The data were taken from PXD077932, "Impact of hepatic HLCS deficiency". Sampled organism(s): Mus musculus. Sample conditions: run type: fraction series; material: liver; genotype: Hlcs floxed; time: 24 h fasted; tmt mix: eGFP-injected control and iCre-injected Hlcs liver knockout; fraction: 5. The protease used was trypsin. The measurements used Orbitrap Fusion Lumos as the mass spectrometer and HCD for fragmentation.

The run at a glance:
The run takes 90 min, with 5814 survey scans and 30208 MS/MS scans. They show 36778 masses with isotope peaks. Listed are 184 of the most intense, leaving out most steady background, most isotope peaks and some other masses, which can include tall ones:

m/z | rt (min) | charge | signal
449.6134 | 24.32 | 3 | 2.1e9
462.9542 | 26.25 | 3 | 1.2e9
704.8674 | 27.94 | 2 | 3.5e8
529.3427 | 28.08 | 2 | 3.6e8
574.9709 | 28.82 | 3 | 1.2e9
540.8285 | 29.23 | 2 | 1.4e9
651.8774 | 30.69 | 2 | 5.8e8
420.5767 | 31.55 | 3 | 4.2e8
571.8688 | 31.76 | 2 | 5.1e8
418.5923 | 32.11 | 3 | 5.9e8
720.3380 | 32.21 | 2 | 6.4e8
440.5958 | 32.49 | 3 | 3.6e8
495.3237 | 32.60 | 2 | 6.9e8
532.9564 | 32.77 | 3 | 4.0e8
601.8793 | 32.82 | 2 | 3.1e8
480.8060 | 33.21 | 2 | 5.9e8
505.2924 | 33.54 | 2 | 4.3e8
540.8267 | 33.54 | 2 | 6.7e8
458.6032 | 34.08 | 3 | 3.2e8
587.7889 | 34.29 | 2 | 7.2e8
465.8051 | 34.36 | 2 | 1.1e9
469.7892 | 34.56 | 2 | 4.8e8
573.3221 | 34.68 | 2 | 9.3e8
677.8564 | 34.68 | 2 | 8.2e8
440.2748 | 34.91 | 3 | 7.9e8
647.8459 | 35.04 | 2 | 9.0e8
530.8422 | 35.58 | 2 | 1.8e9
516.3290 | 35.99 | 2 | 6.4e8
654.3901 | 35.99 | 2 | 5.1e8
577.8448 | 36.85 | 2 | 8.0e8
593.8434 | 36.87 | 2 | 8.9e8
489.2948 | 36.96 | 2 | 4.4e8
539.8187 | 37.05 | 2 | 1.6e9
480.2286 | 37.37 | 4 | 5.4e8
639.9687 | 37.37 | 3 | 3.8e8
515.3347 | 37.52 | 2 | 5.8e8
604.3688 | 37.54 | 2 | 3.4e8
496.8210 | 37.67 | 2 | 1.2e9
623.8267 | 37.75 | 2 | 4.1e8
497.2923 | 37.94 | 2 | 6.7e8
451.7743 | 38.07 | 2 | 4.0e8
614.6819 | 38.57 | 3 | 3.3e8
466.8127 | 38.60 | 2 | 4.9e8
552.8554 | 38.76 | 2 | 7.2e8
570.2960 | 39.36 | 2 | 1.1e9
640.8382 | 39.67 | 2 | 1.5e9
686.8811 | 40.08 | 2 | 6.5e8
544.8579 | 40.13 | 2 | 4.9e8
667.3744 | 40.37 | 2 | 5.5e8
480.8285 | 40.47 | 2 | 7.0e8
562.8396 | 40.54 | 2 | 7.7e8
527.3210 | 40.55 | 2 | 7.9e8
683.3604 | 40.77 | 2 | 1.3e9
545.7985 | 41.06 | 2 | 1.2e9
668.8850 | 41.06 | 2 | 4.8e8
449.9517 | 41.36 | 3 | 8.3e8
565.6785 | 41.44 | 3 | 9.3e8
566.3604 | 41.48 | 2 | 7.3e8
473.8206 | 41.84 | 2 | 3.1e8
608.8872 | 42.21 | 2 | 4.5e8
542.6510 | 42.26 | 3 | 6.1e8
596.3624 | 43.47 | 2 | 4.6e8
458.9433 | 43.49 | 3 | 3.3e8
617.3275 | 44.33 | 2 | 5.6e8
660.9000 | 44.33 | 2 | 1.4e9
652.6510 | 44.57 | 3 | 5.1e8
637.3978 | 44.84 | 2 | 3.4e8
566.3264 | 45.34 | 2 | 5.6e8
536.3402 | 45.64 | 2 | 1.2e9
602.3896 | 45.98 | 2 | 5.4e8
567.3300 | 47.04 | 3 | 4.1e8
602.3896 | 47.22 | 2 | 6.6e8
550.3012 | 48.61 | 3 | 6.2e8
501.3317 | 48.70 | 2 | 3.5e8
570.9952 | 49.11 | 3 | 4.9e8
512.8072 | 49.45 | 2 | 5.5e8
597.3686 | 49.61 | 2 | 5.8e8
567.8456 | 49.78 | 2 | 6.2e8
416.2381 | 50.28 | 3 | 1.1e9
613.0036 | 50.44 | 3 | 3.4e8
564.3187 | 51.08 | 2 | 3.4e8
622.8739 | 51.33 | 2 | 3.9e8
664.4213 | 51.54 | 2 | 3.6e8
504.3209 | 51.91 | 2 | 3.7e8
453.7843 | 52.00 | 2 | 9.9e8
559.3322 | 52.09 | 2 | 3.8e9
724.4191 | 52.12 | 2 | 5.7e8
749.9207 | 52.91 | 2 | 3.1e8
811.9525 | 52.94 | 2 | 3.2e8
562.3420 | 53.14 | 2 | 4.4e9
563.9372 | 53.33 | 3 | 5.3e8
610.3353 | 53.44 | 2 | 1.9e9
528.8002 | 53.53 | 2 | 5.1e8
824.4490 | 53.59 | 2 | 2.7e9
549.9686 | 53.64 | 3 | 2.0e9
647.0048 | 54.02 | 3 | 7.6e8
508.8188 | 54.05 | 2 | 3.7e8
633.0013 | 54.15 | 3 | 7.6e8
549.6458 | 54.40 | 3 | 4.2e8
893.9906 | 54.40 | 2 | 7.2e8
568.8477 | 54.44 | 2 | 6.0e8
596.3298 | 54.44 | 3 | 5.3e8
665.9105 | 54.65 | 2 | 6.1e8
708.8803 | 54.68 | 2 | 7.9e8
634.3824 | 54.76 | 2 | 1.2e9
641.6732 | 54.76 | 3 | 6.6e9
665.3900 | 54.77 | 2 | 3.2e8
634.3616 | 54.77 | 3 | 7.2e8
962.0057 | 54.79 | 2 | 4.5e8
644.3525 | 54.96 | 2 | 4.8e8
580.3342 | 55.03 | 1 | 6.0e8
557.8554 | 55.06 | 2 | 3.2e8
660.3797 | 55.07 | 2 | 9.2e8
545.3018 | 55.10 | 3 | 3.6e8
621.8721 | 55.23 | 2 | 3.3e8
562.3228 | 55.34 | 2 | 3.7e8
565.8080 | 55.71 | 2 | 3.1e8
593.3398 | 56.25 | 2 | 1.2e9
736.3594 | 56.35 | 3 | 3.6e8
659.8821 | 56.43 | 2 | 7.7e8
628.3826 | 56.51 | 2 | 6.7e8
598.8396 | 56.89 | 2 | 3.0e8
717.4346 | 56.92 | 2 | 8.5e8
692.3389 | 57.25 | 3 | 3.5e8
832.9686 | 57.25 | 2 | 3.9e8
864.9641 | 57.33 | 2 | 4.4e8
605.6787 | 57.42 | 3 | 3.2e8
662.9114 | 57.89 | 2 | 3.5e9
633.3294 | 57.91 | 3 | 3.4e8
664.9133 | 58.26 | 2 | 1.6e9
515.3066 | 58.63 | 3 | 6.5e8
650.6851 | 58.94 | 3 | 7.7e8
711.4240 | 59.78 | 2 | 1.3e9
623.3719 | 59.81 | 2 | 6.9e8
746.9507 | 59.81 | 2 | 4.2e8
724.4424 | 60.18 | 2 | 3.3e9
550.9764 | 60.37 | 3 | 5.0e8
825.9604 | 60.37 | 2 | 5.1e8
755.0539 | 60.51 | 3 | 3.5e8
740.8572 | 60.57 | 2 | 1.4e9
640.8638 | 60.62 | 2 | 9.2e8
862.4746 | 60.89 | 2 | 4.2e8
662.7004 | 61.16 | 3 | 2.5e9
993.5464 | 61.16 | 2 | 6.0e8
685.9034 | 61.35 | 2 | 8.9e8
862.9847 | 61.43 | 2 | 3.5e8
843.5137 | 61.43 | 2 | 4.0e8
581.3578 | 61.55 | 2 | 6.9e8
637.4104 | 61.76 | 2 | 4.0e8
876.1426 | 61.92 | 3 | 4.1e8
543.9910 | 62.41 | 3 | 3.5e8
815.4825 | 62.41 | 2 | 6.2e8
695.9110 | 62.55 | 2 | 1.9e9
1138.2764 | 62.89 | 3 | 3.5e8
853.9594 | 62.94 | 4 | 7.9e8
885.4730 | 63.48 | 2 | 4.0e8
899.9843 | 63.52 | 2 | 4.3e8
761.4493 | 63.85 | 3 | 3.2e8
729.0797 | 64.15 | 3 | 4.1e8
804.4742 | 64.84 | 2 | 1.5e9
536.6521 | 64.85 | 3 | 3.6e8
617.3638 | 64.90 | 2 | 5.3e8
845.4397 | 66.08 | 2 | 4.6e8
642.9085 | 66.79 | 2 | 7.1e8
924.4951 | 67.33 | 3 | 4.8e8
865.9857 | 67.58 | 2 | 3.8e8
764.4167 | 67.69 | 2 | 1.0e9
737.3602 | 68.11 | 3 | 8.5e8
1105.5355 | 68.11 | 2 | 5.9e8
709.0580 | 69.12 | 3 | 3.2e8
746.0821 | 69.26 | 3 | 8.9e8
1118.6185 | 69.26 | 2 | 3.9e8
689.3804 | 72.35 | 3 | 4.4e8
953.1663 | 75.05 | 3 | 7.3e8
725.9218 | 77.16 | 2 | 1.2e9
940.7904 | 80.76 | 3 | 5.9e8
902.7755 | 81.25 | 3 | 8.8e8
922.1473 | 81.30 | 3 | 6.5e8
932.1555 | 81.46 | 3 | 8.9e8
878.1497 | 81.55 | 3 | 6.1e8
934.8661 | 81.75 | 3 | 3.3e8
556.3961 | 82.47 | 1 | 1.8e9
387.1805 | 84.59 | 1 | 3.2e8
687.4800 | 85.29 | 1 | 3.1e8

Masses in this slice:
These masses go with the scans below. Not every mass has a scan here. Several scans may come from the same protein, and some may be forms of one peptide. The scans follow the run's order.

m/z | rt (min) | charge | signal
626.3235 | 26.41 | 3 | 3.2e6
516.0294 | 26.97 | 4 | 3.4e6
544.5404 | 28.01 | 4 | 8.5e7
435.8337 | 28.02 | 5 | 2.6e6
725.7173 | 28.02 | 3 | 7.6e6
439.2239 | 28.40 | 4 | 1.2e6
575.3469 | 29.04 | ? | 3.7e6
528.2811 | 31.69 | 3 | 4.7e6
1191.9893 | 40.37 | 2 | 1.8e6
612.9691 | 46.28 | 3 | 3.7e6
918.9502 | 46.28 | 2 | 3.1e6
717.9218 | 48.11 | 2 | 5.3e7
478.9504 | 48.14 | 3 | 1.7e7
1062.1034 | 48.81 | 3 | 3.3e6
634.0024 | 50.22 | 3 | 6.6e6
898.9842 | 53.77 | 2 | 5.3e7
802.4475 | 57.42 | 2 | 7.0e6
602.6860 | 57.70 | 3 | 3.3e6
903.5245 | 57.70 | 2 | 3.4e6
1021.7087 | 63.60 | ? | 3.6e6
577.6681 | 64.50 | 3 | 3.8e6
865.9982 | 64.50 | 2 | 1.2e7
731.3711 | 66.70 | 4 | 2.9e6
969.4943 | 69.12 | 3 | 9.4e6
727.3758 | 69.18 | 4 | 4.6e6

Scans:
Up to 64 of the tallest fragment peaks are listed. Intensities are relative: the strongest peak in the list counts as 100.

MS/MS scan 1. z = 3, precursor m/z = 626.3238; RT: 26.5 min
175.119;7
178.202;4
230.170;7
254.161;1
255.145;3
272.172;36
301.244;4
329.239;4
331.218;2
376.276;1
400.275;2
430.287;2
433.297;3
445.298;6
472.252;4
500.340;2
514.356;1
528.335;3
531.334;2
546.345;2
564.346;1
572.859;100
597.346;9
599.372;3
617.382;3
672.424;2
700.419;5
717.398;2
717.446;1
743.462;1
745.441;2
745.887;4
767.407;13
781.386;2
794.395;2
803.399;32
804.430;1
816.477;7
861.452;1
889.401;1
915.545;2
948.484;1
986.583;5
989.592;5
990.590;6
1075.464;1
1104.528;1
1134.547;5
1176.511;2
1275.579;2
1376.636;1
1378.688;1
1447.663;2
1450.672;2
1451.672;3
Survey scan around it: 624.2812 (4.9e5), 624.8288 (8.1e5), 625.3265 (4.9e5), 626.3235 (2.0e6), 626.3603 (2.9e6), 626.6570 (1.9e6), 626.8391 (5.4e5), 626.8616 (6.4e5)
Matched peaks: y1 +R at 175.119, y2 +P at 272.172, b1 +[TMT6plex]-T at 331.218, b2 +V at 430.287, b3 +T at 531.334, b5 +GE at 717.398, b6 +S at 804.430, b7 +G at 861.452, b8 +S at 948.484, b10 +AD at 1134.547, b13++ +TVR at 745.887, b14++ +D at 803.399, y2-H2O at 254.161, y2-NH3 at 255.145, b14-H2O++ at 794.395, internal-DTVR at 472.252, whole tag at 230.170
Best match: [TMT6plex]-TVTGESGSADTVRDPR
Estimated probability: 99%

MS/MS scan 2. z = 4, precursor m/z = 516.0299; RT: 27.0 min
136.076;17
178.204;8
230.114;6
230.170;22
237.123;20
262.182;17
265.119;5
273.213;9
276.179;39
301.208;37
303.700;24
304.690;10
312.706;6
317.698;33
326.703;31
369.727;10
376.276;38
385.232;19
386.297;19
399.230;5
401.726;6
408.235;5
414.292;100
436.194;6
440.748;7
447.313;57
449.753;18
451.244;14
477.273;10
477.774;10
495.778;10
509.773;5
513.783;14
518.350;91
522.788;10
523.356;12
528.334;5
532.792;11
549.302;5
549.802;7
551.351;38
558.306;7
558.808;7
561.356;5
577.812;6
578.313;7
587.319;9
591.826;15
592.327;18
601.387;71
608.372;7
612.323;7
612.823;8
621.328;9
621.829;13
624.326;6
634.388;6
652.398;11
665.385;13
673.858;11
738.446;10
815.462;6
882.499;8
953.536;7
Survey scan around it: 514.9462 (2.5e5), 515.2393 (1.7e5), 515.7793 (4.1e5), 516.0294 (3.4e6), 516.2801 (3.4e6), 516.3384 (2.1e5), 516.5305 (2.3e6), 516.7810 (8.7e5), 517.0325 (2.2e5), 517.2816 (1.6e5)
Matched peaks: y1 +K[TMT6plex] at 376.276, y2 +A at 447.313, y3 +A at 518.350, y4 +M[Oxidation] at 665.385, y5++ +H at 401.726, b1 +[TMT6plex]-A at 301.208, b2 +I at 414.292, b3 +H at 551.351, b3++ at 276.179, b4 +T at 652.398, b4++ at 326.703, b5 +Y at 815.462, b5++ at 408.235, b7++ +TQ at 522.788, b8++ +A at 558.306, y4-CH4SO at 601.387, y5-CH4SO at 738.446, y5-CH4SO++ at 369.727, y7-CH4SO at 882.499, y8-CH4SO at 953.536, b4-H2O at 634.388, b4-H2O++ at 317.698, b5-H2O++ at 399.230, b6-H2O++ at 449.753, b7-H2O++ at 513.783, b8-H2O++ at 549.302, b9-H2O++ at 577.812, b10-H2O++ at 621.328, a1 at 273.213, a2 at 386.297, a3 at 523.356, internal-TQ at 230.114, internal-TY-CO at 237.123, internal-TY at 265.119, Y immonium at 136.076, whole tag at 230.170, b8-H2O++ isotope at 549.802, b8++ isotope at 558.808, b9-H2O++ isotope at 578.313, b10-H2O++ isotope at 621.829
Best match: [TMT6plex]-AIHTYTQAGSHM[Oxidation]AAK[TMT6plex]
Estimated probability: 99%

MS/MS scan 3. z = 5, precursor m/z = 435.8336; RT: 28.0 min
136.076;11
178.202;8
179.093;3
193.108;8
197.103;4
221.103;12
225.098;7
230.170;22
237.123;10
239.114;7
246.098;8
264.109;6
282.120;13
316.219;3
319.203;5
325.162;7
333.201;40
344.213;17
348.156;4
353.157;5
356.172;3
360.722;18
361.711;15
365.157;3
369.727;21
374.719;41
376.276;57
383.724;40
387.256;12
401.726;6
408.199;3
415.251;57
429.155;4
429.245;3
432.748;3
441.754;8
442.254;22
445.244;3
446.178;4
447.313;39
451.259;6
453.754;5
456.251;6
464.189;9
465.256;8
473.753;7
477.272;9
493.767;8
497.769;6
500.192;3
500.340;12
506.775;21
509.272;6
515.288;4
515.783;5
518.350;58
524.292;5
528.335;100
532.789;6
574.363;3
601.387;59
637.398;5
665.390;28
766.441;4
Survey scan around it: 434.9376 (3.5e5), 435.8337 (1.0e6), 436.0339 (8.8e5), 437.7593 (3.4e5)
Compared with scan 2, this peptide measures about 114.04 Da heavier. Recurring here: scan 2's y1, y2, y3 and y5++. Moved by the same mass, divided by the ion's charge: that scan's b1 to 415.251 (b2 here), b2 to 528.335 (b3 here), b3 to 665.390 (b4 here), b3++ to 333.201 (b4++ here), b4 to 766.441 (b5 here).
Matched peaks: y1 +K[TMT6plex] at 376.276, y2 +A at 447.313, y3 +A at 518.350, y5++ +HM[Oxidation] at 401.726, y6++ +S at 445.244, y7++ +G at 473.753, y8++ +A at 509.272, b1 +[TMT6plex]-N at 344.213, b2 +A at 415.251, b3 +I at 528.335, b4 +H at 665.390, b4++ at 333.201, b5 +T at 766.441, b5++ at 383.724, b6++ +Y at 465.256, b7++ +T at 515.783, y4-CH4SO at 601.387, y5-CH4SO++ at 369.727, y7-CH4SO++ at 441.754, y8-CH4SO++ at 477.272, b5-H2O++ at 374.719, b6-H2O++ at 456.251, b7-H2O++ at 506.775, a1 at 316.219, a2 at 387.256, a3 at 500.340, a4 at 637.398, internal-SH-CO at 197.103, internal-HT-H2O at 221.103, internal-SH at 225.098, internal-HT at 239.114, internal-GSH-H2O at 264.109, internal-GSH at 282.120, internal-AGSH at 353.157, internal-GSHM[Oxidation] at 429.155, Y immonium at 136.076, whole tag at 230.170
Best match: [TMT6plex]-NAIHTYTQAGSHM[Oxidation]AAK[TMT6plex]
Estimated probability: 95%

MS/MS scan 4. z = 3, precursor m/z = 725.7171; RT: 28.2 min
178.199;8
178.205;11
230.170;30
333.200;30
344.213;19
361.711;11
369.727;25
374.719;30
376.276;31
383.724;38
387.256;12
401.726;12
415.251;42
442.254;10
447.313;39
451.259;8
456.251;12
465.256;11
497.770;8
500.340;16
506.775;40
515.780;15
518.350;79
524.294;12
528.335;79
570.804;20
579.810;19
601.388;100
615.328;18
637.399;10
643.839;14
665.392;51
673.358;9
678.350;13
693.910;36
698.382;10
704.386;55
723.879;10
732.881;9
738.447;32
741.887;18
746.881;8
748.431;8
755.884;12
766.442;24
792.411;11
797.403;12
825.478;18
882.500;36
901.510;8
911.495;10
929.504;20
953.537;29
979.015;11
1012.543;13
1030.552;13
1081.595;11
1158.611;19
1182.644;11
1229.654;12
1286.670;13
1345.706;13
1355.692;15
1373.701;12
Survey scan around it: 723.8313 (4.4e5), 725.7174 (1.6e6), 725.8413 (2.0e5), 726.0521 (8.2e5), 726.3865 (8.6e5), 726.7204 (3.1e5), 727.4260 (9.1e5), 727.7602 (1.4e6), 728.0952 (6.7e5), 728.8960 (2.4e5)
The same neutral mass as scan 3, at another charge and at about the same time. Shared peaks include scan 3's b5, b5++, b6++, b7++, y1, y2, y3 and y5++.
Matched peaks: y1 +K[TMT6plex] at 376.276, y2 +A at 447.313, y3 +A at 518.350, y5++ +HM[Oxidation] at 401.726, b1 +[TMT6plex]-N at 344.213, b2 +A at 415.251, b3 +I at 528.335, b4 +H at 665.392, b4++ at 333.200, b5 +T at 766.442, b5++ at 383.724, b6 +Y at 929.504, b6++ at 465.256, b7 +T at 1030.552, b7++ at 515.780, b8 +Q at 1158.611, b8++ at 579.810, b9 +A at 1229.654, b9++ at 615.328, b10 +G at 1286.670, b10++ at 643.839, b11 +S at 1373.701, b12++ +H at 755.884, y4-CH4SO at 601.388, y5-CH4SO++ at 369.727, y6-CH4SO at 825.478, y7-CH4SO at 882.500, y8-CH4SO at 953.537, y9-CH4SO at 1081.595, y10-CH4SO at 1182.644, b5-H2O at 748.431, b5-H2O++ at 374.719, b6-H2O at 911.495, b6-H2O++ at 456.251, b7-H2O at 1012.543, b7-H2O++ at 506.775, b8-H2O++ at 570.804, b11-H2O at 1355.692, b11-H2O++ at 678.350, b12-H2O++ at 746.881, a2 at 387.256, a3 at 500.340, a4 at 637.399, a5 at 738.447, a6 at 901.510, a11 at 1345.706, precursor-CH4SO+++ at 704.386, whole tag at 230.170
Best match: [TMT6plex]-NAIHTYTQAGSHM[Oxidation]AAK[TMT6plex]
Estimated probability: 95%

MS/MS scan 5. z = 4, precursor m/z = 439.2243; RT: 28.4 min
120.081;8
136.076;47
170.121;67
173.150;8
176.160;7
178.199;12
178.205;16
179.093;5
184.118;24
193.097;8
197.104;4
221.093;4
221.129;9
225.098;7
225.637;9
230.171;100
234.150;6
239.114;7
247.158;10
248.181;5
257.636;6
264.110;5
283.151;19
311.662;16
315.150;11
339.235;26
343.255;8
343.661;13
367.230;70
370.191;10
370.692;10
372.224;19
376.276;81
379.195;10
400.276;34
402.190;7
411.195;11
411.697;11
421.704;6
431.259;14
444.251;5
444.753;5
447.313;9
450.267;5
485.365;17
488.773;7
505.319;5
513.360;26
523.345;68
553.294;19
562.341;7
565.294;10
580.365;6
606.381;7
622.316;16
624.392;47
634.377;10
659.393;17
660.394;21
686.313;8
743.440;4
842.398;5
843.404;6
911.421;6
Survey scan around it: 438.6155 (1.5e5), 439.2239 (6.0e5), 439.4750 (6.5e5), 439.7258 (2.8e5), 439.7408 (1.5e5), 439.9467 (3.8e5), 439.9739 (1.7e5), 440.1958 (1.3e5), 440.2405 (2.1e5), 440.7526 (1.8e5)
Matched peaks: y1 +K[TMT6plex] at 376.276, y2 +F at 523.345, y3 +T at 624.392, b1 +[TMT6plex]-H at 367.230, b1++ at 184.118, b2++ +M[Oxidation] at 257.636, b3++ +N[Deamidated] at 315.150, b4 +G at 686.313, b4++ at 343.661, y3-H2O at 606.381, y4-H2O at 743.440, y4-H2O++ at 372.224, y6-H2O++ at 444.251, b2-CH4SO at 450.267, b3-CH4SO at 565.294, b4-CH4SO at 622.316, b6-CH4SO at 842.398, a1 at 339.235, internal-GY-CO at 193.097, internal-SH-CO at 197.104, internal-GY at 221.093, internal-SH at 225.098, internal-HT at 239.114, F immonium at 120.081, Y immonium at 136.076, whole tag at 230.171, y6-H2O++ isotope at 444.753
Best match: [TMT6plex]-HM[Oxidation]N[Deamidated]GYGSHTFK[TMT6plex]
Estimated probability: 99%

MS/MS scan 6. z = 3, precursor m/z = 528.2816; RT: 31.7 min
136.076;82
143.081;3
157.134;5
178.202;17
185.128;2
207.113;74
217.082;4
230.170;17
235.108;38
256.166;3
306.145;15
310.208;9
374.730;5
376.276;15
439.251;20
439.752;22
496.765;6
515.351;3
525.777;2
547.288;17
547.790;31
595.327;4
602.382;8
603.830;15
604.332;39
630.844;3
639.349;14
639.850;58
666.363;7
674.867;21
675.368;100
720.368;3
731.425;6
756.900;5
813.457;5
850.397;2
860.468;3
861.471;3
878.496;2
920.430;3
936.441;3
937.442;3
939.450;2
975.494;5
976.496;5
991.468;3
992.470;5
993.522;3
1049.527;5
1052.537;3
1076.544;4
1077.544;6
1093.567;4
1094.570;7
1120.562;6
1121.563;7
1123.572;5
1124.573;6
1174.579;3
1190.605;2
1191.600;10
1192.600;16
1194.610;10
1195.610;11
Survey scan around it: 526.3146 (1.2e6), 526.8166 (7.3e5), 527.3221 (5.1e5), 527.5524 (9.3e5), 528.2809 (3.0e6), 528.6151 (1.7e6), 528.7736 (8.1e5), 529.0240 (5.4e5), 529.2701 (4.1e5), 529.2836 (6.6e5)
Matched peaks: y1 +K[TMT6plex] at 376.276, y3++ +SR at 310.208, y4++ +E at 374.730, y5++ +E at 439.251, y6++ +D at 496.765, y7 +T at 1093.567, y7++ at 547.288, y8++ +L at 603.830, y9++ +A at 639.349, y10++ +A at 674.867, b2 +AY at 235.108, b3 +A at 306.145, y2-NH3 at 515.351, y3-NH3 at 602.382, y4-NH3 at 731.425, y5-NH3 at 860.468, y6-NH3 at 975.494, y7-NH3 at 1076.544, a2 at 207.113, internal-AA at 143.081, internal-AL-CO at 157.134, internal-AL at 185.128, internal-TD at 217.082, internal-AAL at 256.166, Y immonium at 136.076, whole tag at 230.170, y5++ isotope at 439.752, y6-NH3 isotope at 976.496
Best match: AYAALTDEESRK[TMT6plex]
Estimated probability: 99%

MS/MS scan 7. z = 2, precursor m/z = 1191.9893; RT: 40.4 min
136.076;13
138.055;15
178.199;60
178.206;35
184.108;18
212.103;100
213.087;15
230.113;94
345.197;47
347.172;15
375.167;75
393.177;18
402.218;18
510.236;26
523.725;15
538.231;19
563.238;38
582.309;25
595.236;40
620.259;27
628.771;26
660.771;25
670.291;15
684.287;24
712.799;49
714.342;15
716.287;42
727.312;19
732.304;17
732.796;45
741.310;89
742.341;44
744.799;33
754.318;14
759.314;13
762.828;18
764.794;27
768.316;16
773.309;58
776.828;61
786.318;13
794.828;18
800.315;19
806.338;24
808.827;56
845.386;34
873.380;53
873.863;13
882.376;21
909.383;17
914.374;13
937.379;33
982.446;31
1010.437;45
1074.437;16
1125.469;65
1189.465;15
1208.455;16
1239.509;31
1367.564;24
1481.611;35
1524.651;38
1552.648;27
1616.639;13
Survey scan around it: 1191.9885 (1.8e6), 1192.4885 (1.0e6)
Matched peaks: y2 +PN at 230.113, y3 +Y at 393.177, b1 +[TMT6plex]-D at 345.197, b2 +G at 402.218, b5 +PM[Oxidation]C[Carbamidomethyl] at 806.338, b6 +M at 937.379, b7 +H at 1074.437, b8 +D at 1189.465, b10++ +NQ at 716.287, b11++ +G at 744.799, b12++ +G at 773.309, b13 +A at 1616.639, b13++ at 808.827, b15++ +PN at 914.374, y2-H2O at 212.103, y2-NH3 at 213.087, y3-H2O at 375.167, y4-H2O at 538.231, b4-CH4SO at 582.309, b5-CH4SO at 742.341, b6-CH4SO at 873.380, b7-CH4SO at 1010.437, b8-CH4SO at 1125.469, b9-CH4SO at 1239.509, b10-CH4SO at 1367.564, b12-CH4SO at 1481.611, b12-NH3++ at 764.794, b13-CH4SO at 1552.648, b13-NH3++ at 800.315, a6 at 909.383, Y immonium at 136.076
Best match: [TMT6plex]-DGPM[Oxidation]C[Carbamidomethyl]MHDNQGGAPNYYPN
Estimated probability: 95%

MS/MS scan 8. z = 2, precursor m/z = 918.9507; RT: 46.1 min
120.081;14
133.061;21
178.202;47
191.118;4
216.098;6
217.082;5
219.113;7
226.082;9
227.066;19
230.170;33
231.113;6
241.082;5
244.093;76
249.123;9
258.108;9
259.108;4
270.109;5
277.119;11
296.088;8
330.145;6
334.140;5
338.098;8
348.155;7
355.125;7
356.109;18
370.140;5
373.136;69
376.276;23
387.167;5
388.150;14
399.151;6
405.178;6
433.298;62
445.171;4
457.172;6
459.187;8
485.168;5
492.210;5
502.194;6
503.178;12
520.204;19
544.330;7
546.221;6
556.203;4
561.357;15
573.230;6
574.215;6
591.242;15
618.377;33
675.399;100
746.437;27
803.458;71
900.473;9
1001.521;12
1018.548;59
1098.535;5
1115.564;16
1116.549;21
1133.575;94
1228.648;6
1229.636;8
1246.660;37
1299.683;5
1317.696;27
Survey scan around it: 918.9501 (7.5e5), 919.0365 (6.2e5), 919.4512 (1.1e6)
Matched peaks: y1 +K[TMT6plex] at 376.276, y2 +G at 433.298, y3 +Q at 561.357, y4 +G at 618.377, y5 +G at 675.399, y6 +A at 746.437, y7 +G at 803.458, y9 +TN at 1018.548, y10 +D at 1133.575, y11 +I at 1246.660, y12 +A at 1317.696, b2 +DQ at 244.093, b3 +E at 373.136, b4 +F at 520.204, b5 +A at 591.242, y3-NH3 at 544.330, y8-NH3 at 900.473, y9-NH3 at 1001.521, y10-H2O at 1115.564, y10-NH3 at 1116.549, y11-H2O at 1228.648, y11-NH3 at 1229.636, y12-H2O at 1299.683, b2-H2O at 226.082, b2-NH3 at 227.066, b3-H2O at 355.125, b3-NH3 at 356.109, b4-H2O at 502.194, b4-NH3 at 503.178, b5-H2O at 573.230, b5-NH3 at 574.215, a2 at 216.098, a4 at 492.210, internal-FA-CO at 191.118, internal-DT at 217.082, internal-FA at 219.113, internal-EF-CO at 249.123, internal-QE at 258.108, internal-EF-H2O at 259.108, internal-EF at 277.119, internal-EFA-H2O at 330.145, internal-EFA at 348.155, internal-QEF-H2O at 387.167, internal-DTNG at 388.150, internal-QEF at 405.178, F immonium at 120.081, whole tag at 230.170
Best match: DQEFAIDTNGAGGQGK[TMT6plex]
Estimated probability: 99%

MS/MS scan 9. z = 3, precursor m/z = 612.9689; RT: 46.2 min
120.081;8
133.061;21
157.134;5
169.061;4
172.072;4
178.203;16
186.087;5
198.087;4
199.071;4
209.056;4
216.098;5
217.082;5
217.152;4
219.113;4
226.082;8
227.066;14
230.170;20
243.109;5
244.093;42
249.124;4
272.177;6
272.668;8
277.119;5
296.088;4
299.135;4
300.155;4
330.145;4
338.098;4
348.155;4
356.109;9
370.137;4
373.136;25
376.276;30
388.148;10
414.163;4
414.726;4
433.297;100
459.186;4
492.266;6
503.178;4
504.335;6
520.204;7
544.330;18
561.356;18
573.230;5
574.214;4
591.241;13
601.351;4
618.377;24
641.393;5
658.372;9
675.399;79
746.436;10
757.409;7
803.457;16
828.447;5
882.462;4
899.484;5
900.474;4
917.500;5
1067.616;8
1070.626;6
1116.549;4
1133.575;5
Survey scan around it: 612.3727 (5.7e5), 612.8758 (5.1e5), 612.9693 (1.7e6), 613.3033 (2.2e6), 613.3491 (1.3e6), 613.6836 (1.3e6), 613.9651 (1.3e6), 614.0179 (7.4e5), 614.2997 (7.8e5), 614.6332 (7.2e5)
The same neutral mass as scan 8, in a different charge state and at about the same time. Recurring here: scan 8's y1, y2, y3, y4, y5, y6, y7 and y10.
Matched peaks: y1 +K[TMT6plex] at 376.276, y2 +G at 433.297, y2++ at 217.152, y3 +Q at 561.356, y4 +G at 618.377, y5 +G at 675.399, y6 +A at 746.436, y7 +G at 803.457, y8 +N at 917.500, y10 +DT at 1133.575, b2 +DQ at 244.093, b3 +E at 373.136, b4 +F at 520.204, b5 +A at 591.241, y3-NH3 at 544.330, y3-NH3++ at 272.668, y4-NH3 at 601.351, y5-NH3 at 658.372, y8-NH3 at 900.474, y10-NH3 at 1116.549, b2-H2O at 226.082, b2-NH3 at 227.066, b3-NH3 at 356.109, b4-NH3 at 503.178, b5-H2O at 573.230, b5-NH3 at 574.214, a2 at 216.098, internal-NG at 172.072, internal-GQ at 186.087, internal-DT-H2O at 199.071, internal-DT at 217.082, internal-FA at 219.113, internal-NGA at 243.109, internal-EF-CO at 249.124, internal-EF at 277.119, internal-AID at 300.155, internal-EFA-H2O at 330.145, internal-EFA at 348.155, internal-DTNG at 388.148, F immonium at 120.081, whole tag at 230.170
Best match: DQEFAIDTNGAGGQGK[TMT6plex]
Estimated probability: 99%

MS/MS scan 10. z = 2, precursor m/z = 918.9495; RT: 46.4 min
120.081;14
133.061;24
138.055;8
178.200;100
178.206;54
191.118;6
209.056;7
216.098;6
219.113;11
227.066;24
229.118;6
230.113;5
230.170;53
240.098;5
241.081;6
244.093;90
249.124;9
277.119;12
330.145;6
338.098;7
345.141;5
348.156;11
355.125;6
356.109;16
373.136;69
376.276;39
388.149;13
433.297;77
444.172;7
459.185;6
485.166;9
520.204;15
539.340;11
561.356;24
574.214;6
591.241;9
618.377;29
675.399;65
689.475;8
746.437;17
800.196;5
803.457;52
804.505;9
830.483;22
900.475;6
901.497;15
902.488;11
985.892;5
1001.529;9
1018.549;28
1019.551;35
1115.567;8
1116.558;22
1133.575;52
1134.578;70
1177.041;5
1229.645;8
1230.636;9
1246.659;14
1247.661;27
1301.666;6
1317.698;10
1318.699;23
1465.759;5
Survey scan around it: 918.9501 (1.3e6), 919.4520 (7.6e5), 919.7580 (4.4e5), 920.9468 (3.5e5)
The same neutral mass as scan 9, in a different charge state and at about the same time. The peaks in common include that scan's y1, y2, y3, y4, y5, y6, y7 and y10.
Matched peaks: y1 +K[TMT6plex] at 376.276, y2 +G at 433.297, y3 +Q at 561.356, y4 +G at 618.377, y5 +G at 675.399, y6 +A at 746.437, y7 +G at 803.457, y9 +TN at 1018.549, y10 +D at 1133.575, y11 +I at 1246.659, y12 +A at 1317.698, b2 +DQ at 244.093, b3 +E at 373.136, b4 +F at 520.204, b5 +A at 591.241, y8-NH3 at 900.475, y9-NH3 at 1001.529, y10-H2O at 1115.567, y10-NH3 at 1116.558, b2-NH3 at 227.066, b3-H2O at 355.125, b3-NH3 at 356.109, b5-NH3 at 574.214, a2 at 216.098, a3 at 345.141, internal-FA-CO at 191.118, internal-FA at 219.113, internal-ID at 229.118, internal-EF-CO at 249.124, internal-EF at 277.119, internal-EFA-H2O at 330.145, internal-EFA at 348.156, internal-DTNG at 388.149, F immonium at 120.081, whole tag at 230.170, y9 isotope at 1019.551, y10 isotope at 1134.578
Best match: DQEFAIDTNGAGGQGK[TMT6plex]
Estimated probability: 99%

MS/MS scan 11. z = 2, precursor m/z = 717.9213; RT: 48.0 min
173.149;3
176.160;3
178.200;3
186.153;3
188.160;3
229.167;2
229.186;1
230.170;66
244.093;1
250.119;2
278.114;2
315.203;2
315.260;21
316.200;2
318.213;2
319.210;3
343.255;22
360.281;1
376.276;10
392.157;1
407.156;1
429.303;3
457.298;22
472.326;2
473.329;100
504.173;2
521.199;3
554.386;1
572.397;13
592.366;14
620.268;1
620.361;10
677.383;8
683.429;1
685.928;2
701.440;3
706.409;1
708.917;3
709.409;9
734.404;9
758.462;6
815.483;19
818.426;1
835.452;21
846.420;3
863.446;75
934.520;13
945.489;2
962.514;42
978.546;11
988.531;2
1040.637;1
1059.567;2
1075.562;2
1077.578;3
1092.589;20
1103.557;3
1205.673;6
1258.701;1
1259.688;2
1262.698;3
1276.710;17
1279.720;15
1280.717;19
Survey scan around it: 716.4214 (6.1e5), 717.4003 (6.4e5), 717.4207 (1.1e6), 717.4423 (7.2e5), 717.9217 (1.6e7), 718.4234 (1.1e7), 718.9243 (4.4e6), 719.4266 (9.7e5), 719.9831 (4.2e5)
Matched peaks: y1 +K[TMT6plex] at 376.276, y2 +P at 473.329, y3 +V at 572.397, y4 +E at 701.440, y5 +G at 758.462, y6 +G at 815.483, y7 +Y at 978.546, y8 +N at 1092.589, b1 +[TMT6plex]-I at 343.255, b2 +N at 457.298, b3 +Y at 620.361, b4 +G at 677.383, b5 +G at 734.404, b6 +E at 863.446, b7 +V at 962.514, b8 +P at 1059.567, y3-H2O at 554.386, y4-H2O at 683.429, y8-NH3 at 1075.562, b6-NH3 at 846.420, b7-NH3 at 945.489, a1 at 315.260, a2 at 429.303, a3 at 592.366, a5 at 706.409, a6 at 835.452, a7 at 934.520, precursor-H2O++ at 708.917, precursor-NH3++ at 709.409, internal-GGE at 244.093, internal-NY-CO at 250.119, internal-NY at 278.114, internal-NYGG at 392.157, internal-YGGE at 407.156, whole tag at 230.170
Best match: [TMT6plex]-INYGGEVPK[TMT6plex]
Estimated probability: 99%

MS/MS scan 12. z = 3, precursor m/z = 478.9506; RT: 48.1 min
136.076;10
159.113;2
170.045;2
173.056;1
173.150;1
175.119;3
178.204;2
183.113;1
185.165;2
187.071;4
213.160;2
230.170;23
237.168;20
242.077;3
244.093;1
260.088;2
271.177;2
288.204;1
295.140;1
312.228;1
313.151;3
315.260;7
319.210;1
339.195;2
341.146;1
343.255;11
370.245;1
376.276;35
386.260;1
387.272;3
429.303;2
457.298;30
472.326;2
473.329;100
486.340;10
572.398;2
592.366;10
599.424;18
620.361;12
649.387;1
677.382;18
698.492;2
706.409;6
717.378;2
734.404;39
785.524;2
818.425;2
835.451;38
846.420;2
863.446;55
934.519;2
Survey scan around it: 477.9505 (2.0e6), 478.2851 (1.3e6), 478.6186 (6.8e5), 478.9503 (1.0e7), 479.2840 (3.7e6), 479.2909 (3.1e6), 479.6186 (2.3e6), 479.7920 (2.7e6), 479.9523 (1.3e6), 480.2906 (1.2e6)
Same neutral mass as scan 11, at another charge and at about the same time. Recurring here: scan 11's b2, b3, b4, b5, b6, y1, y2 and y3.
Matched peaks: y1 +K[TMT6plex] at 376.276, y2 +P at 473.329, y2++ at 237.168, y3 +V at 572.398, b1 +[TMT6plex]-I at 343.255, b2 +N at 457.298, b3 +Y at 620.361, b4 +G at 677.382, b5 +G at 734.404, b6 +E at 863.446, b5-NH3 at 717.378, b6-NH3 at 846.420, a1 at 315.260, a2 at 429.303, a3 at 592.366, a4 at 649.387, a5 at 706.409, a6 at 835.451, internal-GE at 187.071, internal-GGE at 244.093, Y immonium at 136.076, whole tag at 230.170
Best match: [TMT6plex]-INYGGEVPK[TMT6plex]
Estimated probability: 99%

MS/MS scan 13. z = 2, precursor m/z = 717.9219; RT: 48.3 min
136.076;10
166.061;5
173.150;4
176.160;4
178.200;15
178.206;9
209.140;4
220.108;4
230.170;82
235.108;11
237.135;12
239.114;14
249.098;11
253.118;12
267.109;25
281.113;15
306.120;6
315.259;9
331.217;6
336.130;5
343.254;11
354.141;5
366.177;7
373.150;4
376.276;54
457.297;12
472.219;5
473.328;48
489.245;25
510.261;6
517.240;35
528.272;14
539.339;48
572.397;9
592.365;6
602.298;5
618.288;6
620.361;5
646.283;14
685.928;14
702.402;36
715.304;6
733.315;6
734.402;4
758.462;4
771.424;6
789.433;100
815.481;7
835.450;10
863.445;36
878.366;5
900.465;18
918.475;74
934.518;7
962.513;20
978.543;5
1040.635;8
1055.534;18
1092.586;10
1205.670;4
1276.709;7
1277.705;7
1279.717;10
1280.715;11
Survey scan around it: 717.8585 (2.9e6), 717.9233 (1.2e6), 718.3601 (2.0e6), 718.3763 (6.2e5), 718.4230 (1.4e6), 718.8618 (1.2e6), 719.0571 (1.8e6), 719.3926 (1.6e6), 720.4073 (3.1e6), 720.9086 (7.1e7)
The same neutral mass as scan 12, at another charge and at about the same time. Recurring here: that scan's b1, b2, b3, b5, b6, y1, y2 and y3.
Matched peaks: y1 +K[TMT6plex] at 376.276, y2 +P at 473.328, y3 +V at 572.397, y5 +GE at 758.462, y6 +G at 815.481, y7 +Y at 978.543, y8 +N at 1092.586, b1 +[TMT6plex]-I at 343.254, b2 +N at 457.297, b3 +Y at 620.361, b5 +GG at 734.402, b6 +E at 863.445, b7 +V at 962.513, a1 at 315.259, a3 at 592.365, a6 at 835.450, a7 at 934.518, Y immonium at 136.076, whole tag at 230.170
Best match: [TMT6plex]-INYGGEVPK[TMT6plex]
Estimated probability: 99%

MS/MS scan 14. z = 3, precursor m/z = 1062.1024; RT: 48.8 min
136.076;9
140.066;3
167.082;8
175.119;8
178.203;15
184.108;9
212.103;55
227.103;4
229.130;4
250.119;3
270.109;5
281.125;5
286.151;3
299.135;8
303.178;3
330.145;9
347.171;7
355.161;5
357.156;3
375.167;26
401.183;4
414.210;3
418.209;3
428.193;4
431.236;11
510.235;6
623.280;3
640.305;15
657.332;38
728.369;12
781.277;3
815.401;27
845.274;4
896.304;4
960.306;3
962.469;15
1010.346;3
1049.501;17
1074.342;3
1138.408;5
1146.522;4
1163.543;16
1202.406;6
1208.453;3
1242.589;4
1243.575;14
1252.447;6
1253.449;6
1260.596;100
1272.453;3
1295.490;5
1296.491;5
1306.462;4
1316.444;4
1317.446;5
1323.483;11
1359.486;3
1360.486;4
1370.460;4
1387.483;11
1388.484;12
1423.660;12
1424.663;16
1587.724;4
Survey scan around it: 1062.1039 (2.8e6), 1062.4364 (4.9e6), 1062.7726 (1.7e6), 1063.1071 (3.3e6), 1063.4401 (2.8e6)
Matched peaks: y1 +R at 175.119, y2 +Q at 303.178, y3 +Q at 431.236, y5 +PE at 657.332, y6 +A at 728.369, y7 +S at 815.401, y8 +F at 962.469, y9 +S at 1049.501, y10 +N at 1163.543, y11 +P at 1260.596, y12 +Y at 1423.660, b3 +DGP at 270.109, b7 at 845.274, b8 +D at 960.306, b9 +N at 1074.342, b10 +Q at 1202.406, b12 +GG at 1316.444, b13 +A at 1387.483, y2-NH3 at 286.151, y3-NH3 at 414.210, y5-NH3 at 640.305, y10-NH3 at 1146.522, y11-H2O at 1242.589, y11-NH3 at 1243.575, b7-CH4SO at 781.277, b8-CH4SO at 896.304, b9-CH4SO at 1010.346, b10-CH4SO at 1138.408, b12-CH4SO at 1252.447, b13-CH4SO at 1323.483, b13-NH3 at 1370.460, a13 at 1359.486, internal-PN-CO at 184.108, internal-PN at 212.103, internal-PE at 227.103, internal-PNS-H2O at 281.125, internal-PNS at 299.135, internal-PEQ at 355.161, internal-PNY at 375.167, Y immonium at 136.076, b12-CH4SO isotope at 1253.449, b12 isotope at 1317.446, a13 isotope at 1360.486, b13 isotope at 1388.484, y12 isotope at 1424.663
Best match: DGPMC[Carbamidomethyl]M[Oxidation]HDNQGGAPNYYPNSFSAPEQQR
Estimated probability: 55%
Alternative assignments: DGPM[Oxidation]C[Carbamidomethyl]MHDNQGGAPNYYPNSFSAPEQQR (40%)
The site of the modification is ambiguous.

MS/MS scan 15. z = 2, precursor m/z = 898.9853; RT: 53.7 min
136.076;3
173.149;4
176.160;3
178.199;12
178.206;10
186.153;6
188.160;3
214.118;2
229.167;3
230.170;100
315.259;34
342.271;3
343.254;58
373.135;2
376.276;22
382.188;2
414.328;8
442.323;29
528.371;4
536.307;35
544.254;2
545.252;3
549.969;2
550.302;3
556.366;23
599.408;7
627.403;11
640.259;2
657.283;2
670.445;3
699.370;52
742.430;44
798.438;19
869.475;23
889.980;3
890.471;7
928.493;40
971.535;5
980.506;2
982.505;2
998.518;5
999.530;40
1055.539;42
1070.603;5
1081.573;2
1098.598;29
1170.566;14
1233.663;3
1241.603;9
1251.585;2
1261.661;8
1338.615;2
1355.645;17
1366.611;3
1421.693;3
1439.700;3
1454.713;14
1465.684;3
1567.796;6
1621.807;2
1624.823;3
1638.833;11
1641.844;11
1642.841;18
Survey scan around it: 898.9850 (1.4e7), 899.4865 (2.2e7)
Matched peaks: y1 +K[TMT6plex] at 376.276, y2 +C[Carbamidomethyl] at 536.307, y3 +Y at 699.370, y4 +V at 798.438, y5 +A at 869.475, y6 +E at 998.518, y7 +G at 1055.539, y8 +D at 1170.566, y9 +A at 1241.603, y10 +N at 1355.645, y11 +V at 1454.713, b1 +[TMT6plex]-L at 343.254, b2 +V at 442.323, b3 +N at 556.366, b4 +A at 627.403, b5 +D at 742.430, b7 +GE at 928.493, b8 +A at 999.530, b9 +V at 1098.598, b10 +Y at 1261.661, b11 +C[Carbamidomethyl] at 1421.693, y6-H2O at 980.506, y10-NH3 at 1338.615, b8-NH3 at 982.505, b9-NH3 at 1081.573, a1 at 315.259, a2 at 414.328, a3 at 528.371, a4 at 599.408, a8 at 971.535, a9 at 1070.603, a10 at 1233.663, precursor-H2O++ at 889.980, precursor-NH3++ at 890.471, internal-VN at 214.118, internal-ADGE at 373.135, Y immonium at 136.076, whole tag at 230.170
Best match: [TMT6plex]-LVNADGEAVYC[Carbamidomethyl]K[TMT6plex]
Estimated probability: 99%

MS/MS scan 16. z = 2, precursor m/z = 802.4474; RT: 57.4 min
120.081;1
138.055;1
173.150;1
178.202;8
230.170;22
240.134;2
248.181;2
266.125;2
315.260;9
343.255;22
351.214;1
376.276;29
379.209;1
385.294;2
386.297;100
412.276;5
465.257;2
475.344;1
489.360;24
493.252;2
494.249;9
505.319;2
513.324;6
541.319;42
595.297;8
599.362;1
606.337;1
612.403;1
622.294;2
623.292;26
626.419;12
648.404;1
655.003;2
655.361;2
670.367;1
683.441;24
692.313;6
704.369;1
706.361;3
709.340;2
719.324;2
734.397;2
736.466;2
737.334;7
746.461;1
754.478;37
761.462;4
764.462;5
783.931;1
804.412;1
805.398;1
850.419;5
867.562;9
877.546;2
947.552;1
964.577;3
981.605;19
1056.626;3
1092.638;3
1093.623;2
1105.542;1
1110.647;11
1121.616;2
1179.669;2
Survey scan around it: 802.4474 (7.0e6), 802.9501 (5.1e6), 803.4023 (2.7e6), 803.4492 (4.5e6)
Matched peaks: y1 +K[TMT6plex] at 376.276, y2 +L at 489.360, y3 +H at 626.419, y4 +G at 683.441, y5 +A at 754.478, y6 +I at 867.562, y7 +N at 981.605, y8 +E at 1110.647, b1 +[TMT6plex]-L at 343.255, b2 +C[Trioxidation] at 494.249, b3 +E at 623.292, b4 +N at 737.334, b5 +I at 850.419, y7-NH3 at 964.577, y8-H2O at 1092.638, y8-NH3 at 1093.623, b4-H2O at 719.324, a1 at 315.260, a3 at 595.297, a4 at 709.340, internal-AGH at 266.125, internal-IAGH at 379.209, whole tag at 230.170
Best match: [TMT6plex]-LC[Trioxidation]ENIAGHLK[TMT6plex]
Estimated probability: 90%

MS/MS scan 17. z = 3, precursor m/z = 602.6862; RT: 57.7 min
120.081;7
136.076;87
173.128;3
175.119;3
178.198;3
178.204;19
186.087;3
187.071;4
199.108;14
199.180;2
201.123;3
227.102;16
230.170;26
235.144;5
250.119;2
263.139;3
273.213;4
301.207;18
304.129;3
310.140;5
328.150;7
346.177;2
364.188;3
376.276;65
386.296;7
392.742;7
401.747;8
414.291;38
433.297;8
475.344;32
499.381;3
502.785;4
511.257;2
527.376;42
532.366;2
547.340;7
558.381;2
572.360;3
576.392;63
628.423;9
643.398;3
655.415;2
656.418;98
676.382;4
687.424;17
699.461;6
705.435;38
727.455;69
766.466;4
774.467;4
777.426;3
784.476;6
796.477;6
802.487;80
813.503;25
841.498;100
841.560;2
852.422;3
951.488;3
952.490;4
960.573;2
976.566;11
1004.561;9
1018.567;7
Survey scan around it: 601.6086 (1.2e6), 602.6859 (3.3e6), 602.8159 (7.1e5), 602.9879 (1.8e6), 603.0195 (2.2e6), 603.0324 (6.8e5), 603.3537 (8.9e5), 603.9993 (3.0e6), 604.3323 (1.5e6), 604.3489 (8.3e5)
Matched peaks: y1 +K[TMT6plex] at 376.276, y2 +V at 475.344, y3 +T at 576.392, y4 +E at 705.435, y5 +P at 802.487, y5++ at 401.747, b1 +[TMT6plex]-A at 301.207, b2 +I at 414.291, b3 +L at 527.376, b4 +E at 656.418, b5 +A at 727.455, b6 +N at 841.498, b7 +Y at 1004.561, y3-H2O at 558.381, y4-H2O at 687.424, y5-H2O at 784.476, y5-H2O++ at 392.742, a1 at 273.213, a2 at 386.296, a3 at 499.381, a4 at 628.423, a5 at 699.461, a6 at 813.503, a7 at 976.566, internal-TV-CO at 173.128, internal-AN at 186.087, internal-PE-CO at 199.108, internal-TV at 201.123, internal-PE at 227.102, internal-PET-H2O at 310.140, internal-PET at 328.150, Y immonium at 136.076, whole tag at 230.170
Best match: [TMT6plex]-AILEANYPETVK[TMT6plex]
Estimated probability: 99%

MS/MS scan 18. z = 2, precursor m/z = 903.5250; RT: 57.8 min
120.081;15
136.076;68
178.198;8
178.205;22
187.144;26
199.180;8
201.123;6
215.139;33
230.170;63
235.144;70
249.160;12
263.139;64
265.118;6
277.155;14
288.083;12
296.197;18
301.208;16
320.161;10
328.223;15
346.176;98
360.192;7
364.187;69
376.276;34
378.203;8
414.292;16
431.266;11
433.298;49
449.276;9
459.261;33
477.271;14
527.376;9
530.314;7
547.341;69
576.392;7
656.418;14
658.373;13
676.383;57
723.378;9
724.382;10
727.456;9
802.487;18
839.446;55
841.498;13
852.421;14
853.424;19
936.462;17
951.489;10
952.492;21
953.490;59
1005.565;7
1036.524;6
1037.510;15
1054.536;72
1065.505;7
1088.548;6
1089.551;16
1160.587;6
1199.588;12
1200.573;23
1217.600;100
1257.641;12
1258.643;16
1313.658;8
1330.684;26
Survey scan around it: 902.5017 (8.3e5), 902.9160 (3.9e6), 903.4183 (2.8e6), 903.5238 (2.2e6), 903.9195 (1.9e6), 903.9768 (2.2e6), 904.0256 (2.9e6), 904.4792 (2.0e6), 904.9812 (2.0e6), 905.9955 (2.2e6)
Same neutral mass as scan 17, in a different charge state and at about the same time. The peaks in common include scan 17's b2, b3, b4, b5, b6, y1, y3 and y5.
Matched peaks: y1 +K[TMT6plex] at 376.276, y3 +TV at 576.392, y5 +PE at 802.487, b1 +[TMT6plex]-A at 301.208, b2 +I at 414.292, b3 +L at 527.376, b4 +E at 656.418, b5 +A at 727.456, b6 +N at 841.498, Y immonium at 136.076, whole tag at 230.170
Best match: [TMT6plex]-AILEANYPETVK[TMT6plex]
Estimated probability: 90%

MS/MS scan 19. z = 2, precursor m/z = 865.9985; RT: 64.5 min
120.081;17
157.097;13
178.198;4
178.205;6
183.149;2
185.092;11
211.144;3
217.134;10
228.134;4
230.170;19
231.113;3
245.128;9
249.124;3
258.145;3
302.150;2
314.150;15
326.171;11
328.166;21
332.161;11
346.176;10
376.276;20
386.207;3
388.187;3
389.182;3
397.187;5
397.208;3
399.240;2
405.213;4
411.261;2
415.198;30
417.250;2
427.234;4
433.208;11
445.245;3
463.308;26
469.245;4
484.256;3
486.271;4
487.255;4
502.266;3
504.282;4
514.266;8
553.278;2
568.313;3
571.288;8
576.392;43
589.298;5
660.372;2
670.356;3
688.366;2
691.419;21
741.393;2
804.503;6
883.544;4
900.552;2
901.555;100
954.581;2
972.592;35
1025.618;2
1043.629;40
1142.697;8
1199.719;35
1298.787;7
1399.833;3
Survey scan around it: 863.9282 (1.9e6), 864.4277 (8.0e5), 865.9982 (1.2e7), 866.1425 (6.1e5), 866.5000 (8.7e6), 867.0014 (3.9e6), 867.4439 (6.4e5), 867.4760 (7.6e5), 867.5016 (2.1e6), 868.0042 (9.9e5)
Matched peaks: y1 +K[TMT6plex] at 376.276, y2 +S at 463.308, y3 +L at 576.392, y4 +D at 691.419, y5 +L at 804.503, y6 +P at 901.555, y7 +A at 972.592, y8 +A at 1043.629, y9 +V at 1142.697, y10 +G at 1199.719, y11 +V at 1298.787, y12 +T at 1399.833, b2 +SP at 185.092, b3 +F at 332.161, b4 +T at 433.208, b6 +VG at 589.298, b7 +V at 688.366, y6-H2O at 883.544, y7-H2O at 954.581, y8-H2O at 1025.618, b3-H2O at 314.150, b4-H2O at 415.198, b5-H2O at 514.266, b6-H2O at 571.288, b7-H2O at 670.356, b8-H2O at 741.393, a2 at 157.097, a4 at 405.213, a7 at 660.372, internal-PL-CO at 183.149, internal-PL at 211.144, internal-PF-CO at 217.134, internal-GVA at 228.134, internal-FT-H2O at 231.113, internal-PF at 245.128, internal-FT at 249.124, internal-TVG at 258.145, internal-PLD at 326.171, internal-PFT-H2O at 328.166, internal-PFT at 346.176, internal-APLD at 397.208, internal-PFTV at 445.245, internal-PFTVG at 502.266, F immonium at 120.081, whole tag at 230.170
Best match: SPFTVGVAAPLDLSK[TMT6plex]
Estimated probability: 99%

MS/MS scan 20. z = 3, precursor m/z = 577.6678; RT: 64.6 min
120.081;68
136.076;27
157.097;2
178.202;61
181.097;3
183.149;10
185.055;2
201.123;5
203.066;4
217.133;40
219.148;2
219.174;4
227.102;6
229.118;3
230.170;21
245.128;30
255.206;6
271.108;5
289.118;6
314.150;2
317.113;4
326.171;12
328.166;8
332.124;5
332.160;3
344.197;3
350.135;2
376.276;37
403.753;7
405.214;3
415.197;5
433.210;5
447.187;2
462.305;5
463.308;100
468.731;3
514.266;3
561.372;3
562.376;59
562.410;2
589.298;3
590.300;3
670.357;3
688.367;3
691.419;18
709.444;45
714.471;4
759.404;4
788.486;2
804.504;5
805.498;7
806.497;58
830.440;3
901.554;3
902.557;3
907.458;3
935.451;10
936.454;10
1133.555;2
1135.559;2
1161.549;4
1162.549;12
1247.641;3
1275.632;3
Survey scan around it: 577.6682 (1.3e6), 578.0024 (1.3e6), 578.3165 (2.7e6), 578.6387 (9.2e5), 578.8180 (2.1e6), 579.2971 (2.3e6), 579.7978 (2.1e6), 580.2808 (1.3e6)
The same neutral mass as scan 19, at another charge and at about the same time. The peaks in common include scan 19's b4, b6, b7, y1, y2, y4, y5 and y6.
Matched peaks: y1 +K[TMT6plex] at 376.276, y2 +S at 463.308, y4 +DL at 691.419, y5 +L at 804.504, y6 +P at 901.554, b3 +SPF at 332.160, b4 +T at 433.210, b6 +VG at 589.298, b7 +V at 688.367, b8 +A at 759.404, b9 +A at 830.440, b3-H2O at 314.150, b4-H2O at 415.197, b5-H2O at 514.266, b7-H2O at 670.357, a2 at 157.097, a4 at 405.214, internal-PLD at 326.171, F immonium at 120.081, whole tag at 230.170, y6 isotope at 902.557
Best match: SPFTVGVAAPLDLSK[TMT6plex]
Estimated probability: 99%

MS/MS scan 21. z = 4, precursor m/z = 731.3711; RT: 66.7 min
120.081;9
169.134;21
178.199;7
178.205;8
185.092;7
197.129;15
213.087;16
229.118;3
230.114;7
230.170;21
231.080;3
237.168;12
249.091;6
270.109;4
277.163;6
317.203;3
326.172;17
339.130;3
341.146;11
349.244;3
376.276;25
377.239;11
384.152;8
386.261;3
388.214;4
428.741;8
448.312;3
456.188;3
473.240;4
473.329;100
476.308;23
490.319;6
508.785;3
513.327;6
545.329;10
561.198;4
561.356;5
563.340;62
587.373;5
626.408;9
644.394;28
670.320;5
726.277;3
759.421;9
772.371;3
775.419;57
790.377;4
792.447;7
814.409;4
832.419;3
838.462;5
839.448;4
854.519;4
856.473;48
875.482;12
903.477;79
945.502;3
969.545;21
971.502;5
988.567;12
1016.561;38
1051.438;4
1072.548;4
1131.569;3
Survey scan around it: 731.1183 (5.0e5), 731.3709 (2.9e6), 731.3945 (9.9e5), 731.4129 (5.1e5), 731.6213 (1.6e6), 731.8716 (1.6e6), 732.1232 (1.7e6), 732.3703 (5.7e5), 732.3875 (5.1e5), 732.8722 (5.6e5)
Matched peaks: y1 +K[TMT6plex] at 376.276, y2 +P at 473.329, y2++ at 237.168, y3 +N at 587.373, y4 +G at 644.394, y5 +D at 759.421, y6 +P at 856.473, y6++ at 428.741, y7 +D at 971.502, y8 +T at 1072.548, b1 +[TMT6plex]-F at 377.239, b2 +V at 476.308, b3 +S at 563.340, b5 +PD at 775.419, b6 +Q at 903.477, b7 +L at 1016.561, y6-H2O at 838.462, y6-NH3 at 839.448, b3-H2O at 545.329, a1 at 349.244, a2 at 448.312, a6 at 875.482, a7 at 988.567, internal-PV-CO at 169.134, internal-SP at 185.092, internal-PV at 197.129, internal-PD at 213.087, internal-VE at 229.118, internal-TM[Oxidation]-H2O at 231.080, internal-TM[Oxidation] at 249.091, internal-PDG at 270.109, internal-PVE at 326.172, internal-PDQ at 341.146, internal-PDGN at 384.152, internal-PVEF at 473.240, F immonium at 120.081, whole tag at 230.170
Best match: [TMT6plex]-FVSPDQLPVEFGGTM[Oxidation]TDPDGNPK[TMT6plex]
Estimated probability: 99%

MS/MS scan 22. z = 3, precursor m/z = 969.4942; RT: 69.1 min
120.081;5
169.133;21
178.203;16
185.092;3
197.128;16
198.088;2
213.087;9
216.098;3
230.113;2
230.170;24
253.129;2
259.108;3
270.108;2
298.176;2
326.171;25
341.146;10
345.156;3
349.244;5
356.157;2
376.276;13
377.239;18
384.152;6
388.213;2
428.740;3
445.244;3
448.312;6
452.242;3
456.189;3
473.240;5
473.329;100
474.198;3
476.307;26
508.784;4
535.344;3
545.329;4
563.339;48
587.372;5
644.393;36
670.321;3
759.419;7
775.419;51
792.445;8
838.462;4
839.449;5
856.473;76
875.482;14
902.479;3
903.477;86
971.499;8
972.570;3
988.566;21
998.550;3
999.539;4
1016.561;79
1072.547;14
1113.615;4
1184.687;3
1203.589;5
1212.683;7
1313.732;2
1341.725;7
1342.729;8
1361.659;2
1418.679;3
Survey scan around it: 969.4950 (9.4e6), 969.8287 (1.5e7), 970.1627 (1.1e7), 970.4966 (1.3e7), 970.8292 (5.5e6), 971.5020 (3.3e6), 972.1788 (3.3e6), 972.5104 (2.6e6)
Against scan 21, this peptide measures about 15.99 Da lighter. The peaks in common include that scan's y2, y3, y4, y5, y6, y6++, y7 and y8.
Matched peaks: y1 +K[TMT6plex] at 376.276, y2 +P at 473.329, y3 +N at 587.372, y4 +G at 644.393, y5 +D at 759.419, y6 +P at 856.473, y6++ at 428.740, y7 +D at 971.499, y8 +T at 1072.547, y9 +M at 1203.589, y11 +GT at 1361.659, y12 +G at 1418.679, b1 +[TMT6plex]-F at 377.239, b2 +V at 476.307, b3 +S at 563.339, b5 +PD at 775.419, b6 +Q at 903.477, b7 +L at 1016.561, b8 +P at 1113.615, b9 +V at 1212.683, b10 +E at 1341.725, y6-H2O at 838.462, y6-NH3 at 839.449, b3-H2O at 545.329, b7-H2O at 998.550, b7-NH3 at 999.539, a1 at 349.244, a2 at 448.312, a3 at 535.344, a6 at 875.482, a7 at 988.566, a9 at 1184.687, a10 at 1313.732, internal-PV-CO at 169.133, internal-SP at 185.092, internal-PV at 197.128, internal-GGT-H2O at 198.088, internal-PD at 213.087, internal-GGT at 216.098, internal-PDG at 270.108, internal-PVE at 326.171, internal-PDQ at 341.146, internal-PDGN at 384.152, internal-PVEF at 473.240, F immonium at 120.081, whole tag at 230.170, b10 isotope at 1342.729
Best match: [TMT6plex]-FVSPDQLPVEFGGTMTDPDGNPK[TMT6plex]
Estimated probability: 99%

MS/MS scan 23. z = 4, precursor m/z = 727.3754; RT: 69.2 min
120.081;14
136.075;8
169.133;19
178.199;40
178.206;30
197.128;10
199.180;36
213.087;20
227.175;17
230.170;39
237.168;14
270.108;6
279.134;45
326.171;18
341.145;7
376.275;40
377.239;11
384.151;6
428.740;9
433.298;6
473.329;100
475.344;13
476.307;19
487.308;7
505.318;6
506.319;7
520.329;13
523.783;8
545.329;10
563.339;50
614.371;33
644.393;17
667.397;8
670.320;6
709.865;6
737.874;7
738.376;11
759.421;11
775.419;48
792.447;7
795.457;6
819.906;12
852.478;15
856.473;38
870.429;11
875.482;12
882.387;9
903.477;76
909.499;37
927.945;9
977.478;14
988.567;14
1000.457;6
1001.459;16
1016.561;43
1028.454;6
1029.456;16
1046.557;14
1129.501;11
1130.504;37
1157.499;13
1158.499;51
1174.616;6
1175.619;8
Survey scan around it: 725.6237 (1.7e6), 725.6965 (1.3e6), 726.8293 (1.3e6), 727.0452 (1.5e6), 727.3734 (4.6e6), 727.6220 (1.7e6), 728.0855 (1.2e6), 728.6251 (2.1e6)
Same neutral mass as scan 22, at another charge and at about the same time. Shared peaks include scan 22's b6, b7, y1, y2, y4, y5, y6 and y6++.
Matched peaks: y1 +K[TMT6plex] at 376.275, y2 +P at 473.329, y2++ at 237.168, y4 +GN at 644.393, y5 +D at 759.421, y6 +P at 856.473, y6++ at 428.740, b1 +[TMT6plex]-F at 377.239, b2 +V at 476.307, b3 +S at 563.339, b5 +PD at 775.419, b6 +Q at 903.477, b7 +L at 1016.561, b3-H2O at 545.329, a6 at 875.482, a7 at 988.567, internal-PDG at 270.108, internal-PVE at 326.171, internal-PDQ at 341.145, internal-PDGN at 384.151, F immonium at 120.081, whole tag at 230.170
Best match: [TMT6plex]-FVSPDQLPVEFGGTMTDPDGNPK[TMT6plex]
Estimated probability: 99%

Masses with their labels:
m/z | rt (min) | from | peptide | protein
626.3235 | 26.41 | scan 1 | [TMT6plex]-TVTGESGSADTVRDPR | Cat
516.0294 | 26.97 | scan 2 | [TMT6plex]-AIHTYTQAGSHM[Oxidation]AAK[TMT6plex] | Cat
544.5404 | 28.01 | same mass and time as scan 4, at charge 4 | [TMT6plex]-NAIHTYTQAGSHM[Oxidation]AAK[TMT6plex] | Cat
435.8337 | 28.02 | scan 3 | [TMT6plex]-NAIHTYTQAGSHM[Oxidation]AAK[TMT6plex] | Cat
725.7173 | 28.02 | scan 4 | [TMT6plex]-NAIHTYTQAGSHM[Oxidation]AAK[TMT6plex] | Cat
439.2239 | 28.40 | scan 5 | [TMT6plex]-HM[Oxidation]N[Deamidated]GYGSHTFK[TMT6plex] | Cat
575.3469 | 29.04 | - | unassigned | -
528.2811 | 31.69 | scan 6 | AYAALTDEESRK[TMT6plex] | Sec63
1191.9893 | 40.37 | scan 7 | [TMT6plex]-DGPM[Oxidation]C[Carbamidomethyl]MHDNQGGAPNYYPN | Cat
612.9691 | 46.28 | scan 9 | DQEFAIDTNGAGGQGK[TMT6plex] | Flnb
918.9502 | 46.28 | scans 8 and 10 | DQEFAIDTNGAGGQGK[TMT6plex] | Flnb
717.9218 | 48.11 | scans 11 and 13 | [TMT6plex]-INYGGEVPK[TMT6plex] | Sec14l4
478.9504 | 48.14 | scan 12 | [TMT6plex]-INYGGEVPK[TMT6plex] | Sec14l4
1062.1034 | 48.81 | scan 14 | DGPMC[Carbamidomethyl]M[Oxidation]HDNQGGAPNYYPNSFSAPEQQR (site uncertain) | Cat
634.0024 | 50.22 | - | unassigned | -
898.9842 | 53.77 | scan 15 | [TMT6plex]-LVNADGEAVYC[Carbamidomethyl]K[TMT6plex] | Cat
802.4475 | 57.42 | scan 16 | [TMT6plex]-LC[Trioxidation]ENIAGHLK[TMT6plex] | Cat
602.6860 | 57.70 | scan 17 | [TMT6plex]-AILEANYPETVK[TMT6plex] | Sec14l4
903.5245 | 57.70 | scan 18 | [TMT6plex]-AILEANYPETVK[TMT6plex] | Sec14l4
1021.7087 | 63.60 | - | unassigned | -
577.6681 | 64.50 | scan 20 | SPFTVGVAAPLDLSK[TMT6plex] | Flnb
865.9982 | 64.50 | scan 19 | SPFTVGVAAPLDLSK[TMT6plex] | Flnb
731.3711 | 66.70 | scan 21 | [TMT6plex]-FVSPDQLPVEFGGTM[Oxidation]TDPDGNPK[TMT6plex] | Sec14l4
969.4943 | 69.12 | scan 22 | [TMT6plex]-FVSPDQLPVEFGGTMTDPDGNPK[TMT6plex] | Sec14l4
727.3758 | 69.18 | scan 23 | [TMT6plex]-FVSPDQLPVEFGGTMTDPDGNPK[TMT6plex] | Sec14l4

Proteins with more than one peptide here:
- Scans 1, 2, 3, 4, 5, 7, 14, 15 and 16: 8 peptides of Catalase (Cat, P24270). These scans cover residues 115-130, 211-233, 389-416, 459-468 and 507-522 of its 527 residues.
- Scans 8, 9, 10, 19 and 20: 2 peptides of Filamin-B (Flnb, Q80X90). These scans cover residues 932-946 and 961-976 of its 2602 residues.
- Scans 11, 12, 13, 17, 18, 21, 22 and 23: 3 peptides of SEC14-like protein 4 (Sec14l4, Q8R0F9). These scans cover residues 176-187, 231-253 and 258-266 of its 403 residues.